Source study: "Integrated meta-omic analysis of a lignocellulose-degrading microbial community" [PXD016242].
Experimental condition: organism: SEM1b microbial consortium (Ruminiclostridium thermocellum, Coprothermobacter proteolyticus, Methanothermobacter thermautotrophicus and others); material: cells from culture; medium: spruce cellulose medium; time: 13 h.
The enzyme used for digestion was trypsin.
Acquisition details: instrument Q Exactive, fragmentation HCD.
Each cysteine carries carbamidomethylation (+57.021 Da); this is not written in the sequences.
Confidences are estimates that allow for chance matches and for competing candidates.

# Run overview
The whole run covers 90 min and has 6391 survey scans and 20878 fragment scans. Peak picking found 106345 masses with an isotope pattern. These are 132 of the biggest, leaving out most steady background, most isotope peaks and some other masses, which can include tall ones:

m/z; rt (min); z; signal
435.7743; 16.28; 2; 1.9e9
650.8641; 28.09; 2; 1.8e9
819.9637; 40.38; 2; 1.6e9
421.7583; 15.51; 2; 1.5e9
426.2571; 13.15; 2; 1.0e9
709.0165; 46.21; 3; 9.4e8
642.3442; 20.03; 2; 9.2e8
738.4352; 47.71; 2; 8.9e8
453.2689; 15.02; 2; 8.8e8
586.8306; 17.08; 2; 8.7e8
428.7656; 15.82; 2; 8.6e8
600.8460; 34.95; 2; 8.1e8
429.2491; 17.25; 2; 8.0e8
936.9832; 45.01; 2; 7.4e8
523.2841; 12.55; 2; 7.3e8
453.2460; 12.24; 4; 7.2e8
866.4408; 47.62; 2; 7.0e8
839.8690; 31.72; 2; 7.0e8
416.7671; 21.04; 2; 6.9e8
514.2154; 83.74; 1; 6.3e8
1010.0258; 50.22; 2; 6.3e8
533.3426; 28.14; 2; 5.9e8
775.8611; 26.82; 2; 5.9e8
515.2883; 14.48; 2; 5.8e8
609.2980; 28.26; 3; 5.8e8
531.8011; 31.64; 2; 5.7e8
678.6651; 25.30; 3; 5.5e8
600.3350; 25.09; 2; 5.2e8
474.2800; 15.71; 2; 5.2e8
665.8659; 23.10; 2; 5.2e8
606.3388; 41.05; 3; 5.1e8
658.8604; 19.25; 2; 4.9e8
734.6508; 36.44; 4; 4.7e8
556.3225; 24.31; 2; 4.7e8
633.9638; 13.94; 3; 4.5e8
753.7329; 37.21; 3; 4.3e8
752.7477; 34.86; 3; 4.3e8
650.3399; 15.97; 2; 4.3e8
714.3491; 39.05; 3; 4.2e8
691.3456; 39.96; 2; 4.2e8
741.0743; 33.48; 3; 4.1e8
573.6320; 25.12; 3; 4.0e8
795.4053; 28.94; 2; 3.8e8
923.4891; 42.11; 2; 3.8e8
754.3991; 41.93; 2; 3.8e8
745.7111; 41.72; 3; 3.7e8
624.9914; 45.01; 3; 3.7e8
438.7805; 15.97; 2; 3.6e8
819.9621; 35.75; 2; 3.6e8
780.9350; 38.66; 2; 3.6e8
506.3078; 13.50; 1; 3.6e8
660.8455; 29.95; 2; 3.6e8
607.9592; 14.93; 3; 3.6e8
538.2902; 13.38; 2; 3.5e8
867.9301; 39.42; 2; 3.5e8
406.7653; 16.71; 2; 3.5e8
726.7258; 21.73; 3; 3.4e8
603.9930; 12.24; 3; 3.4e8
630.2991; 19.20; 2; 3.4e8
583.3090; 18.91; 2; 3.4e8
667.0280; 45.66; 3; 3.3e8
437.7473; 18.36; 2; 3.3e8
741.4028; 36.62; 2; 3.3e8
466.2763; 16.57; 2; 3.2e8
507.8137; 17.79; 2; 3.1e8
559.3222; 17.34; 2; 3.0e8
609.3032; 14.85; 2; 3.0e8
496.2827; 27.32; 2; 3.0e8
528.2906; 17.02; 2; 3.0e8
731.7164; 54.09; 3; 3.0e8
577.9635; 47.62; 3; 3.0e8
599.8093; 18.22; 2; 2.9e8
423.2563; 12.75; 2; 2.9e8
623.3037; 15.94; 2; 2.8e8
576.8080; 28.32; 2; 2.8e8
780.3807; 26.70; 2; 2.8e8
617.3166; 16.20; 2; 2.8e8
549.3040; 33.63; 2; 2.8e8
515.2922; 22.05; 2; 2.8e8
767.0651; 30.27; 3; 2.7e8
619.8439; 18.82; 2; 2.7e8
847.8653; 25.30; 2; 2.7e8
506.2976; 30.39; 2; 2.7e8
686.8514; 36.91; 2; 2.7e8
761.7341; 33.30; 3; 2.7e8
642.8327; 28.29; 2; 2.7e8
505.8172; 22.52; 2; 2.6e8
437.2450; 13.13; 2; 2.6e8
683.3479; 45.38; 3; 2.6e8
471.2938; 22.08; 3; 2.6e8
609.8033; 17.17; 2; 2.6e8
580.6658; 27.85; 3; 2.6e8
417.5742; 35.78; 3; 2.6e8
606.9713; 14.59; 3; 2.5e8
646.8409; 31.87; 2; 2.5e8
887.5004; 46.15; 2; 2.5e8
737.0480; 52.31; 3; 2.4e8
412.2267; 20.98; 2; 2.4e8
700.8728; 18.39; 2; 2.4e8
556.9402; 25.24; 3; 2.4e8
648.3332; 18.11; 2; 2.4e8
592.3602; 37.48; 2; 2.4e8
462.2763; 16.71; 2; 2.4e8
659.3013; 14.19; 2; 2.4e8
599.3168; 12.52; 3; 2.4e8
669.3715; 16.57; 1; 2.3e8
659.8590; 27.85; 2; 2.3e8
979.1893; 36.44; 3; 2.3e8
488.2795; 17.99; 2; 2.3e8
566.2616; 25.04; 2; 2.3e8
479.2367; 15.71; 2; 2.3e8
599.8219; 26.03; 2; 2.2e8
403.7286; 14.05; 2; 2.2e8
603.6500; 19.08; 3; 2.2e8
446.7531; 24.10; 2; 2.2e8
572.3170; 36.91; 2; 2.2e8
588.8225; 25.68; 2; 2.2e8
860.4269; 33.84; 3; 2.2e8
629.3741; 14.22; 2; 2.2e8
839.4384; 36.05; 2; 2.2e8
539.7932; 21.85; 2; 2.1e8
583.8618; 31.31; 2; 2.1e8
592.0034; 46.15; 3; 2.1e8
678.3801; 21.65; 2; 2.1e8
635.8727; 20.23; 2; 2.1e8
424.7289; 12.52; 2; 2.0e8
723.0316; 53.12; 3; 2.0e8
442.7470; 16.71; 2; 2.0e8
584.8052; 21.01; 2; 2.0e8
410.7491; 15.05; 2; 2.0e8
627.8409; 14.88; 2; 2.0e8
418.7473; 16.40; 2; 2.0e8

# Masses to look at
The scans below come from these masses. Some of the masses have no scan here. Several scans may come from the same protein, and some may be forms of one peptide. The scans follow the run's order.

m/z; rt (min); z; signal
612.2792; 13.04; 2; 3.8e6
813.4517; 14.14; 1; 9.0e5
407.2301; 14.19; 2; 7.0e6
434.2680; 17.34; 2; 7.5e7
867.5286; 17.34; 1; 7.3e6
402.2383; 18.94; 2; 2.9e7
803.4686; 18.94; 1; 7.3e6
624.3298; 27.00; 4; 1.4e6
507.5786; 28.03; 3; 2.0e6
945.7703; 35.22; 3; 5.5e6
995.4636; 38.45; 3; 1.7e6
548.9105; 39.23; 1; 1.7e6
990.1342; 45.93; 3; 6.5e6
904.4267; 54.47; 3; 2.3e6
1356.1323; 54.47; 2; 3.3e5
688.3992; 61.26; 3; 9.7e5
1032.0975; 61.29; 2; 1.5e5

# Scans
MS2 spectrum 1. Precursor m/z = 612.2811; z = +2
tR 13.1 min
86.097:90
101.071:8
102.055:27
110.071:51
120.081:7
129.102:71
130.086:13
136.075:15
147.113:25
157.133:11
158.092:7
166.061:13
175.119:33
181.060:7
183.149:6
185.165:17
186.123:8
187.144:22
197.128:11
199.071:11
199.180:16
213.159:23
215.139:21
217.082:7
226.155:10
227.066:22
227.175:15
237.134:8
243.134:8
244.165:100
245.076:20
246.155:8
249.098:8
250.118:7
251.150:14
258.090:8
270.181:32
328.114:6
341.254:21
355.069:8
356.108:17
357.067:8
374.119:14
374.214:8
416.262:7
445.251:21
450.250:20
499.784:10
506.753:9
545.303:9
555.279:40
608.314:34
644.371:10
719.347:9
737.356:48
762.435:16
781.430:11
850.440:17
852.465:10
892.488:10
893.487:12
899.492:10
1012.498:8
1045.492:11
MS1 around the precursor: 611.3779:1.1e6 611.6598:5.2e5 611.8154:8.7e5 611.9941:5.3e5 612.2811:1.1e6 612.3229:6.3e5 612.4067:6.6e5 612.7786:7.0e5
First choice: EDEIEYAQAR
Confidence: near certain
From: Argininosuccinate synthase (argG, A3DBU1, Acetivibrio thermocellus)
Ions assigned: 86.097 = imm(L/I); 737.356 = y6; 608.314 = y5; 175.119 = y1; 102.055 = a1; 227.066 = b2-H2O; 445.251 = y4; 245.076 = b2; 356.108 = b3-H2O; 850.440 = y7; 136.075 = imm(Y); 374.119 = b3; 719.347 = y6-H2O; 374.214 = y3; 246.155 = y2; 101.071 = imm(Q); 217.082 = a2; 158.092 = y1-NH3

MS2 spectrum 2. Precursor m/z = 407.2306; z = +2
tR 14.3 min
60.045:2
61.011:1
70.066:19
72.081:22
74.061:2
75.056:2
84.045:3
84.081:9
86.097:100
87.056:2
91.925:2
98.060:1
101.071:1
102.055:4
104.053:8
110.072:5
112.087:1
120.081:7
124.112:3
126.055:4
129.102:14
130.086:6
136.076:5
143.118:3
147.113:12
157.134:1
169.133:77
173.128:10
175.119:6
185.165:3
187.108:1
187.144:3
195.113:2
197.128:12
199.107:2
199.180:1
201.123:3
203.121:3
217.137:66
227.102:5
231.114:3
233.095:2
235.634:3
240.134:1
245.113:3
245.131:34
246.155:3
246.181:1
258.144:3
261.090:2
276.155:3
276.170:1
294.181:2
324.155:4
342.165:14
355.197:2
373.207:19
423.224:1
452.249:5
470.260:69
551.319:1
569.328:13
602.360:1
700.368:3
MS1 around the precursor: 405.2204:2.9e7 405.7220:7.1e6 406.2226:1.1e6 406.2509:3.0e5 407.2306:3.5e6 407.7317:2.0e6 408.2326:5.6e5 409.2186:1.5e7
First choice: LMVPPEK
Confidence: near certain
From: Argininosuccinate synthase (argG, A3DBU1, Acetivibrio thermocellus)
Ions assigned: 86.097 = imm(L/I); 169.133 = internal VP-CO; 470.260 = y4; 217.137 = a2; 245.131 = b2; 72.081 = imm(V); 373.207 = y3; 70.066 = imm(P); 129.102 = y1-H2O; 569.328 = y5; 197.128 = internal VP; 147.113 = y1; 84.081 = imm(K-NH3); 104.053 = imm(M); 130.086 = y1-NH3; 452.249 = y4-H2O; 227.102 = internal PE; 324.155 = internal PPE; 102.055 = imm(E); 84.045 = imm(E-H2O); 235.634 = y4++; 203.121 = internal MV-CO; 231.114 = internal MV; 276.155 = y2; 700.368 = y6; 258.144 = y2-H2O; 195.113 = internal PP; 294.181 = internal VPP; 355.197 = y3-H2O; 199.107 = internal PE-CO; 551.319 = y5-H2O; 423.224 = internal VPPE

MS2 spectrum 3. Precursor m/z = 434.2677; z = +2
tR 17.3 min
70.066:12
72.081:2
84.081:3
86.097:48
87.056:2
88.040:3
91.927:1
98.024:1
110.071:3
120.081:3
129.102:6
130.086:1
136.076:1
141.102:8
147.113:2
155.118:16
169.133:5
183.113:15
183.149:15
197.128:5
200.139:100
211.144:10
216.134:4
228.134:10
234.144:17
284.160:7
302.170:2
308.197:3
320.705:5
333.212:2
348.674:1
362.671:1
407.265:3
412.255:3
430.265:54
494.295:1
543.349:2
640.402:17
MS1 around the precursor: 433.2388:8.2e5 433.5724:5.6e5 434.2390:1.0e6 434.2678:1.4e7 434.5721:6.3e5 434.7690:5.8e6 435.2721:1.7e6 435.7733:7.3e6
First choice: NIPIPVSK
Confidence: near certain
From: Argininosuccinate synthase (argG, A3DBU1, Acetivibrio thermocellus)
Ions assigned: 200.139 = a2; 430.265 = y4; 86.097 = imm(L/I); 640.402 = y6; 234.144 = y2; 183.149 = internal IP-CO; 70.066 = imm(P); 228.134 = b2; 211.144 = internal IP; 284.160 = internal PVS; 129.102 = y1-H2O; 169.133 = internal PV-CO; 320.705 = y6++; 197.128 = internal PV; 216.134 = y2-H2O; 84.081 = imm(K-NH3); 412.255 = y4-H2O; 308.197 = internal PIP; 407.265 = internal PIPV; 147.113 = y1; 72.081 = imm(V); 87.056 = a1; 333.212 = y3; 543.349 = y5; 130.086 = y1-NH3; 494.295 = internal PIPVS

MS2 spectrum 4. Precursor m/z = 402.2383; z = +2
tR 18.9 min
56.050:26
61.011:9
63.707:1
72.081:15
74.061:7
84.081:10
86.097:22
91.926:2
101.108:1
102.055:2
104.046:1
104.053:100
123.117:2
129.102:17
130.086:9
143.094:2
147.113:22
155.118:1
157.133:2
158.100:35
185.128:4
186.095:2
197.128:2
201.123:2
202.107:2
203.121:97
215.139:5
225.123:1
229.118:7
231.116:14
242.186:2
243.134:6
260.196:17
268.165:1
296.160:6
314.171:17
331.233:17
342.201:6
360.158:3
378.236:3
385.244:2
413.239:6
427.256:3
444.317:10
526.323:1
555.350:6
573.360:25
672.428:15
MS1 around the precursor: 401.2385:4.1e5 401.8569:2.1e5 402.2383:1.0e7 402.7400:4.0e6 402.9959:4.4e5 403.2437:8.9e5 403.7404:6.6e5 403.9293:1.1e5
First choice: MVEIALK
Confidence: near certain
From: Argininosuccinate synthase (argG, A3DBU1, Acetivibrio thermocellus)
Ions assigned: 104.053 = imm(M); 203.121 = a2; 573.360 = y5; 147.113 = y1; 86.097 = imm(L/I); 129.102 = y1-H2O; 260.196 = y2; 314.171 = internal EIA; 331.233 = y3; 72.081 = imm(V); 672.428 = y6; 231.116 = b2; 444.317 = y4; 84.081 = imm(K-NH3); 130.086 = y1-NH3; 229.118 = internal VE; 413.239 = internal VEIA; 243.134 = internal EI; 296.160 = internal EIA-H2O; 555.350 = y5-H2O; 342.201 = internal VEI; 215.139 = internal EI-CO; 185.128 = internal IA; 360.158 = b3; 427.256 = internal EIAL; 157.133 = internal IA-CO; 242.186 = y2-H2O; 201.123 = internal VE-CO; 102.055 = imm(E); 101.108 = imm(K); 225.123 = internal EI-H2O

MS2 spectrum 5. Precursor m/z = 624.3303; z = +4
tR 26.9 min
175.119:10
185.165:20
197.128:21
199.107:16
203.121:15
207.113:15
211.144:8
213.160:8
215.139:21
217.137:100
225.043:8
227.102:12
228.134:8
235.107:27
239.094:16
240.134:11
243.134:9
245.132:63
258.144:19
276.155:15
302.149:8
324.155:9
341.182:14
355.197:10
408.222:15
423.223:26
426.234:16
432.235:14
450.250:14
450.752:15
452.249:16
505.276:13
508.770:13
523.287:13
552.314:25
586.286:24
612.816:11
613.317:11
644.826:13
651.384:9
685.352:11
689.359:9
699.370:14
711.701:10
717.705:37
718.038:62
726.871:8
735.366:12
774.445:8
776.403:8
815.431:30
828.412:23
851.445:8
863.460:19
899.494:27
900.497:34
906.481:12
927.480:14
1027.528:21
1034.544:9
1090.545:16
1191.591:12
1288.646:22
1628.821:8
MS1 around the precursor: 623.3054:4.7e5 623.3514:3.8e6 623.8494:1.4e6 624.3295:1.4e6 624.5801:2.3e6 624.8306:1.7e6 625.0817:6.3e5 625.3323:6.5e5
First choice: LMVPPEKAPDKPTYVEIYFEK
Confidence: near certain
From: Argininosuccinate synthase (argG, A3DBU1, Acetivibrio thermocellus)
Ions assigned: 217.137 = a2; 245.132 = b2; 718.038 = y18+++ iso1; 717.705 = y18+++; 423.223 = y3; 586.286 = y4; 828.412 = y6; 1288.646 = y10; 215.139 = internal EI-CO; 197.128 = internal VP; 1027.528 = y17++; 258.144 = y2-H2O; 199.107 = internal PT; 426.234 = internal PEKA; 452.249 = internal PPEK; 1090.545 = y8; 276.155 = y2; 927.480 = y7; 341.182 = y5-H2O++; 699.370 = y5; 523.287 = internal PPEKA; 644.826 = y10++; 1191.591 = y9; 227.102 = internal PE; 685.352 = y17+++; 355.197 = internal PEK; 324.155 = internal PPE; 243.134 = internal EI; 1628.821 = y13

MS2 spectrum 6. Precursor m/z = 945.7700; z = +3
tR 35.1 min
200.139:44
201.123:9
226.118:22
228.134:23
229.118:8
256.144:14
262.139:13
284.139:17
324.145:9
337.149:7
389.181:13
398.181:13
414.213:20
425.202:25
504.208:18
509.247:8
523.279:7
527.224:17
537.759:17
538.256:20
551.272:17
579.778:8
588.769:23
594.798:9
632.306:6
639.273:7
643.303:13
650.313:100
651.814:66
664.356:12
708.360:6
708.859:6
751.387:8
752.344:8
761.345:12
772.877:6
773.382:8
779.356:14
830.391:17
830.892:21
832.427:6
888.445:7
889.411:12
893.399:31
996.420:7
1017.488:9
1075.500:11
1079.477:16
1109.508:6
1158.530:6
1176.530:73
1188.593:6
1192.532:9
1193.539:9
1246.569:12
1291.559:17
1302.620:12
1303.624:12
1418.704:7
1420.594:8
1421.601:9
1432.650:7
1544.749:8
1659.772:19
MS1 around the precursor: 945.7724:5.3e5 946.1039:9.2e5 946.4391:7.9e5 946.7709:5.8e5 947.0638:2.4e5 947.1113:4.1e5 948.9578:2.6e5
First choice: NLWHLSHEGLDLEDPWNEPQYDK
Confidence: near certain
From: Argininosuccinate synthase (argG, A3DBU1, Acetivibrio thermocellus)
Ions assigned: 650.313 = y5; 1176.530 = y9; 651.814 = b11++; 200.139 = a2; 893.399 = y7; 425.202 = y3; 228.134 = b2; 588.769 = y9++; 226.118 = internal PQ; 830.892 = b14++ iso1; 414.213 = b3; 538.256 = b9++ iso1; 1659.772 = b14; 504.208 = internal PQYD; 537.759 = b9++; 551.272 = b4; 1291.559 = y10; 284.139 = internal PW; 830.391 = b14++; 527.224 = internal PWNE; 1079.477 = y8; 256.144 = internal PW-CO; 779.356 = y6; 262.139 = y2; 643.303 = b11-NH3++; 398.181 = internal PWN; 389.181 = internal PQY; 1303.624 = b11 iso1; 761.345 = y6-H2O; 1302.620 = b11; 664.356 = b5; 1017.488 = b8; 324.145 = internal WH; 201.123 = internal LS; 1421.601 = y11 iso1; 773.382 = b13++ iso1; 1420.594 = y11; 751.387 = b6; 229.118 = internal LD; 509.247 = b8++; 1544.749 = b13; 888.445 = b7; 523.279 = a4; 708.859 = b12++ iso1; 708.360 = b12++; 772.877 = b13++; 1158.530 = y9-H2O; 632.306 = y5-H2O

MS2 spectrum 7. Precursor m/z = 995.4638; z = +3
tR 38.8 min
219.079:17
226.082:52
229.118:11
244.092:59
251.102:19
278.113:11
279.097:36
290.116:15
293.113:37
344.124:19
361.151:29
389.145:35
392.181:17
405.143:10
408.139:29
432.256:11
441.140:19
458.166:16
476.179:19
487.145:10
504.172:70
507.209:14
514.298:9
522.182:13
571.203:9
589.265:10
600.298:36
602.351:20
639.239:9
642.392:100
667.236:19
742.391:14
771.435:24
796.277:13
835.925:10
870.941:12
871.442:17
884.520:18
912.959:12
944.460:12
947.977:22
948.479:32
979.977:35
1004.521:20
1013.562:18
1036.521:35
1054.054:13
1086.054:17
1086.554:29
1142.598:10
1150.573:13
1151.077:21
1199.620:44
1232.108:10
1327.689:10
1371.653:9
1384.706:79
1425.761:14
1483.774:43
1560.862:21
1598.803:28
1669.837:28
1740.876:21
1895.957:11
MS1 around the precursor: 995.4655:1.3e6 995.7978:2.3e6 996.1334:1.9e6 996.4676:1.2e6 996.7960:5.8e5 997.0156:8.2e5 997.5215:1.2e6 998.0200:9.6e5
First choice: ENYDYEVIAM(ox)AADVGQGEELEPLREK
Confidence: near certain
From: Argininosuccinate synthase (argG, A3DBU1, Acetivibrio thermocellus)
Ions assigned: 642.392 = y5; 1384.706 = y12; 504.172 = b4-H2O; 244.092 = b2; 226.082 = b2-H2O; 1199.620 = y10; 1483.774 = y13; 293.113 = internal YE; 279.097 = internal YD; 389.145 = b3-H2O; 1036.521 = y19++; 979.977 = y18++; 948.479 = y18-CH4SO++ iso1; 408.139 = internal DYE; 1086.554 = y20++ iso1; 361.151 = internal AM(ox)AA; 1598.803 = y14; 1669.837 = y15; 771.435 = y6; 947.977 = y18-CH4SO++; 1740.876 = y16; 1151.077 = y21++ iso1; 1004.521 = y19-CH4SO++; 251.102 = internal YD-CO; 667.236 = b5-H2O; 1013.562 = y8; 884.520 = y7; 1086.054 = y20++; 392.181 = internal YEV; 871.442 = y16++ iso1; 219.079 = internal AM(ox); 290.116 = internal AM(ox)A; 742.391 = y13++; 507.209 = internal DYEV; 522.182 = b4; 1150.573 = y21++; 1054.054 = y20-CH4SO++; 796.277 = b6-H2O; 870.941 = y16++; 944.460 = y17++; 278.113 = internal NY; 432.256 = y3; 229.118 = internal EV; 405.143 = internal M(ox)AAD; 1327.689 = y11; 1232.108 = y22++; 1142.598 = y9; 571.203 = internal YDYE

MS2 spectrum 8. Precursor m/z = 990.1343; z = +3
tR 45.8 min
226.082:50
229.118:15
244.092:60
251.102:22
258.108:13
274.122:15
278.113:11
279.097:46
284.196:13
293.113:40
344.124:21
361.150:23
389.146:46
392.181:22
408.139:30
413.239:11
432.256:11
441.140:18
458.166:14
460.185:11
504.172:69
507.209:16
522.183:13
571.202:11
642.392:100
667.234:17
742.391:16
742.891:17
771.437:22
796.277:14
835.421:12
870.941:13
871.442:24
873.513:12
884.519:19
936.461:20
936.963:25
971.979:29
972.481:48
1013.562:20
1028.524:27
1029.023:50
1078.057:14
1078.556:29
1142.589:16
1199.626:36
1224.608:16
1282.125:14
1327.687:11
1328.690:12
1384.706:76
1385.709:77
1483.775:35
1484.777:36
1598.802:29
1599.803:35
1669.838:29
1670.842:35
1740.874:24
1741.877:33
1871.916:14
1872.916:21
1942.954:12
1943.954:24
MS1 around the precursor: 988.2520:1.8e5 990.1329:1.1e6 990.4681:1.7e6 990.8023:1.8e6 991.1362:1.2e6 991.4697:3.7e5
Against scan 7, this peptide measures about 15.99 Da lighter. Shared peaks include scan 7's y11, y12, y13, y13++, y14, y15, y16 and y16++. Shifted by that mass, divided by the ion's charge: that scan's y17++ to 936.461, y18++ to 971.979, y19++ to 1028.524, y20++ to 1078.057.
First choice: ENYDYEVIAMAADVGQGEELEPLREK
Confidence: near certain
From: Argininosuccinate synthase (argG, A3DBU1, Acetivibrio thermocellus)
Ions assigned: 642.392 = y5; 1385.709 = y12 iso1; 1384.706 = y12; 504.172 = b4-H2O; 244.092 = b2; 1029.023 = y19++ iso1; 226.082 = b2-H2O; 972.481 = y18++ iso1; 389.146 = b3-H2O; 279.097 = internal YD; 293.113 = internal YE; 1484.777 = y13 iso1; 1199.626 = y10; 1599.803 = y14 iso1; 1483.775 = y13; 1670.842 = y15 iso1; 1741.877 = y16 iso1; 408.139 = internal DYE; 1598.802 = y14; 971.979 = y18++; 1078.556 = y20++ iso1; 1669.838 = y15; 1028.524 = y19++; 936.963 = y17++ iso1; 871.442 = y16++ iso1; 1740.874 = y16; 1943.954 = y18 iso1; 392.181 = internal YEV; 251.102 = internal YD-CO; 771.437 = y6; 1872.916 = y17 iso1; 936.461 = y17++; 1013.562 = y8; 884.519 = y7; 742.891 = y13++ iso1; 667.234 = b5-H2O; 742.391 = y13++; 507.209 = internal DYEV; 274.122 = internal AMA; 229.118 = internal EV; 1871.916 = y17; 1078.057 = y20++; 796.277 = b6-H2O; 258.108 = internal AAD; 522.183 = b4; 870.941 = y16++; 284.196 = internal VIA; 835.421 = y15++; 1942.954 = y18; 1328.690 = y11 iso1; 432.256 = y3; 571.202 = internal YDYE; 278.113 = internal NY; 413.239 = internal EVIA; 1327.687 = y11

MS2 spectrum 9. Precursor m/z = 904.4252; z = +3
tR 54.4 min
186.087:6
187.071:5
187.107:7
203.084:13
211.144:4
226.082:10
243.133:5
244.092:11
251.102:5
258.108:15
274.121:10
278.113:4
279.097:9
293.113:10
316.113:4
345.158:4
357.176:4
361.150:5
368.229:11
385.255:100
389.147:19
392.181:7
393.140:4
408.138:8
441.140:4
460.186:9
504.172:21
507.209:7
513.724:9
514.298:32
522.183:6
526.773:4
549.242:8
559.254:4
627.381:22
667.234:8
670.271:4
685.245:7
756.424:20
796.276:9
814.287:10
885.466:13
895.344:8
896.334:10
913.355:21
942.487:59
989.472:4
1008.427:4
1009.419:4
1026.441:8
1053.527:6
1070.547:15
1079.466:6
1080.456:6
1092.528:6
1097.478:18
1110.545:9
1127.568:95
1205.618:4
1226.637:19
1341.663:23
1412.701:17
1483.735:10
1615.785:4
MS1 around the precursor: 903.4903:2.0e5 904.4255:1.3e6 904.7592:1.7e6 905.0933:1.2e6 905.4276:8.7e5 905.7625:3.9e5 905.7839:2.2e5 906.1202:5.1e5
Against scan 8, the neutral mass is about 257.13 Da lighter. The peaks in common include scan 8's b2 and b4. Moved by the same mass: scan 8's y5 to 385.255 (y3 here), y6 to 514.298 (y4 here), y7 to 627.381 (y5 here), y8 to 756.424 (y6 here), y10 to 942.487 (y8 here).
First choice: ENYDYEVIAMAADVGQGEELEPLR
Confidence: near certain
From: Argininosuccinate synthase (argG, A3DBU1, Acetivibrio thermocellus)
Ions assigned: 385.255 = y3; 1127.568 = y10; 942.487 = y8; 514.298 = y4; 1341.663 = y12; 627.381 = y5; 913.355 = b7; 504.172 = b4-H2O; 756.424 = y6; 389.147 = b3-H2O; 1226.637 = y11; 1097.478 = b9; 1412.701 = y13; 258.108 = internal AAD; 1070.547 = y9; 203.084 = internal AM; 885.466 = y7; 368.229 = y3-NH3; 244.092 = b2; 814.287 = b6; 226.082 = b2-H2O; 293.113 = internal YE; 274.121 = internal AMA; 1483.735 = y14; 896.334 = b7-NH3; 279.097 = internal YD; 1110.545 = y10-NH3; 796.276 = b6-H2O; 408.138 = internal DYE; 895.344 = b7-H2O; 667.234 = b5-H2O; 1026.441 = b8; 685.245 = b5; 392.181 = internal YEV; 507.209 = internal DYEV; 1080.456 = b9-NH3; 1053.527 = y9-NH3; 1079.466 = b9-H2O; 186.087 = internal GQ; 522.183 = b4; 251.102 = internal YD-CO; 187.071 = internal AD; 243.133 = internal EL; 1009.419 = b8-NH3; 278.113 = internal NY; 1008.427 = b8-H2O; 345.158 = internal AMAA; 357.176 = internal AADV; 526.773 = y9-H2O++; 211.144 = internal PL; 316.113 = internal GEE; 393.140 = internal NYD

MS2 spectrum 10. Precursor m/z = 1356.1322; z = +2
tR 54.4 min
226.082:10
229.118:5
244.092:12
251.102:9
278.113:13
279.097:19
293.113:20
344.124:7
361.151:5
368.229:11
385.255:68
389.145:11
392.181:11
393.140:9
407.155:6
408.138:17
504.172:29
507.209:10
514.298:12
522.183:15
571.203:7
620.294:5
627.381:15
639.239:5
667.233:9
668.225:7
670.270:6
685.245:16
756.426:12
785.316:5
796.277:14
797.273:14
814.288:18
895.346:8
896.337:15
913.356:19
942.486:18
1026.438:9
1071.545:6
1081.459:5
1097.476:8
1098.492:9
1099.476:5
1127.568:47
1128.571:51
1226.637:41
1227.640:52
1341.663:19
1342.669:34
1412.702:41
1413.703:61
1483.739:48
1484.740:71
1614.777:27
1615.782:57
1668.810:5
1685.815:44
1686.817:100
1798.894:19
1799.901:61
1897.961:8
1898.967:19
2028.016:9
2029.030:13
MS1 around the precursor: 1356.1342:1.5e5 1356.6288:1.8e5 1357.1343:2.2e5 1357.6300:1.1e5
The same neutral mass as scan 9, in a different charge state and at about the same time. The peaks in common include that scan's y5, y6, y8, y10, y11, y12, y13 and y14.
First choice: ENYDYEVIAMAADVGQGEELEPLR
Confidence: near certain
From: Argininosuccinate synthase (argG, A3DBU1, Acetivibrio thermocellus)
Ions assigned: 1484.740 = y14 iso1; 385.255 = y3; 1413.703 = y13 iso1; 1227.640 = y11 iso1; 1128.571 = y10 iso1; 1483.739 = y14; 1127.568 = y10; 1685.815 = y16; 1412.702 = y13; 1226.637 = y11; 504.172 = b4-H2O; 1614.777 = y15; 293.113 = internal YE; 1798.894 = y17; 279.097 = internal YD; 1341.663 = y12; 913.356 = b7; 814.288 = b6; 942.486 = y8; 408.138 = internal DYE; 685.245 = b5; 896.337 = b7-NH3; 627.381 = y5; 522.183 = b4; 797.273 = b6-H2O iso1; 796.277 = b6-H2O; 278.113 = internal NY; 244.092 = b2; 514.298 = y4; 756.426 = y6; 389.145 = b3-H2O; 368.229 = y3-NH3; 392.181 = internal YEV; 507.209 = internal DYEV; 226.082 = b2-H2O; 667.233 = b5-H2O; 1026.438 = b8; 251.102 = internal YD-CO; 393.140 = internal NYD; 1097.476 = b9; 895.346 = b7-H2O; 1897.961 = y18; 571.203 = internal YDYE; 668.225 = b5-NH3; 407.155 = b3; 229.118 = internal EV

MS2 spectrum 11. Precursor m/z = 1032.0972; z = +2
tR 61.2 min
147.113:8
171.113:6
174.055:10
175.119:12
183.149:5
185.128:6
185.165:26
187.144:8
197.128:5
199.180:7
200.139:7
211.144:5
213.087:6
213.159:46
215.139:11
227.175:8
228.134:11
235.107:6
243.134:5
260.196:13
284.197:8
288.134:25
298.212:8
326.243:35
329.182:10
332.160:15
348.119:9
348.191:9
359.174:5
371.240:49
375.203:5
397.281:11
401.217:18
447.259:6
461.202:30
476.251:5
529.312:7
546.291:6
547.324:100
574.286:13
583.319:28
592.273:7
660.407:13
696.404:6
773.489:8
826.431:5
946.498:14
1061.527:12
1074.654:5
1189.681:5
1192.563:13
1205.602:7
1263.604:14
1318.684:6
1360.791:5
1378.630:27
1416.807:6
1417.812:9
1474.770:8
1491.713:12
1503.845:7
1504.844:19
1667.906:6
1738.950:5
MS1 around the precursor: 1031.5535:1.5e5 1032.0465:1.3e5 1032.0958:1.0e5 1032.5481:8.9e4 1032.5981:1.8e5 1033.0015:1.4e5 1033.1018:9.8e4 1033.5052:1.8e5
First choice: VILAYSGGLDTSIIIPW(kyn)LK
Confidence: very likely
From: Argininosuccinate synthase (argG, A3DBU1, Acetivibrio thermocellus)
Ions assigned: 547.324 = y4; 213.159 = b2; 326.243 = b3; 185.165 = a2; 401.217 = internal IPW(kyn); 660.407 = y5; 260.196 = y2; 397.281 = b4; 228.134 = internal GGL; 348.191 = internal LAY; 1417.812 = y13 iso1; 147.113 = y1; 298.212 = internal ILA; 773.489 = y6; 1503.845 = y14; 529.312 = y9-NH3++; 1416.807 = y13; 1189.681 = y10; 1074.654 = y9

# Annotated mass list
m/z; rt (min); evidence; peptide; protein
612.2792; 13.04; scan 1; EDEIEYAQAR; argG
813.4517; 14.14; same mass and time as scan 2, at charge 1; LMVPPEK; argG
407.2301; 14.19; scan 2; LMVPPEK; argG
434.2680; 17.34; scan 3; NIPIPVSK; argG
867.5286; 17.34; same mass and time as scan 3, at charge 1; NIPIPVSK; argG
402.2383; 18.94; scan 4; MVEIALK; argG
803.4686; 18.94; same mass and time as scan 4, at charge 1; MVEIALK; argG
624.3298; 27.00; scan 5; LMVPPEKAPDKPTYVEIYFEK; argG
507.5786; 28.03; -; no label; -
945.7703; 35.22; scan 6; NLWHLSHEGLDLEDPWNEPQYDK; argG
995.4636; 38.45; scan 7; ENYDYEVIAM(ox)AADVGQGEELEPLREK; argG
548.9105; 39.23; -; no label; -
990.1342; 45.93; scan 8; ENYDYEVIAMAADVGQGEELEPLREK; argG
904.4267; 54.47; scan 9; ENYDYEVIAMAADVGQGEELEPLR; argG
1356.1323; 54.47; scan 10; ENYDYEVIAMAADVGQGEELEPLR; argG
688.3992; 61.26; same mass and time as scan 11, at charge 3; VILAYSGGLDTSIIIPW(kyn)LK; argG
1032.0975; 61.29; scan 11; VILAYSGGLDTSIIIPW(kyn)LK; argG

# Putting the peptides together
- Scans 1, 2, 3, 4, 5, 6, 7, 8, 9, 10 and 11: 9 peptides of Argininosuccinate synthase (argG, A3DBU1, Acetivibrio thermocellus). These scans cover residues 7-51, 103-109, 155-172, 181-203 and 207-227 of its 405 residues.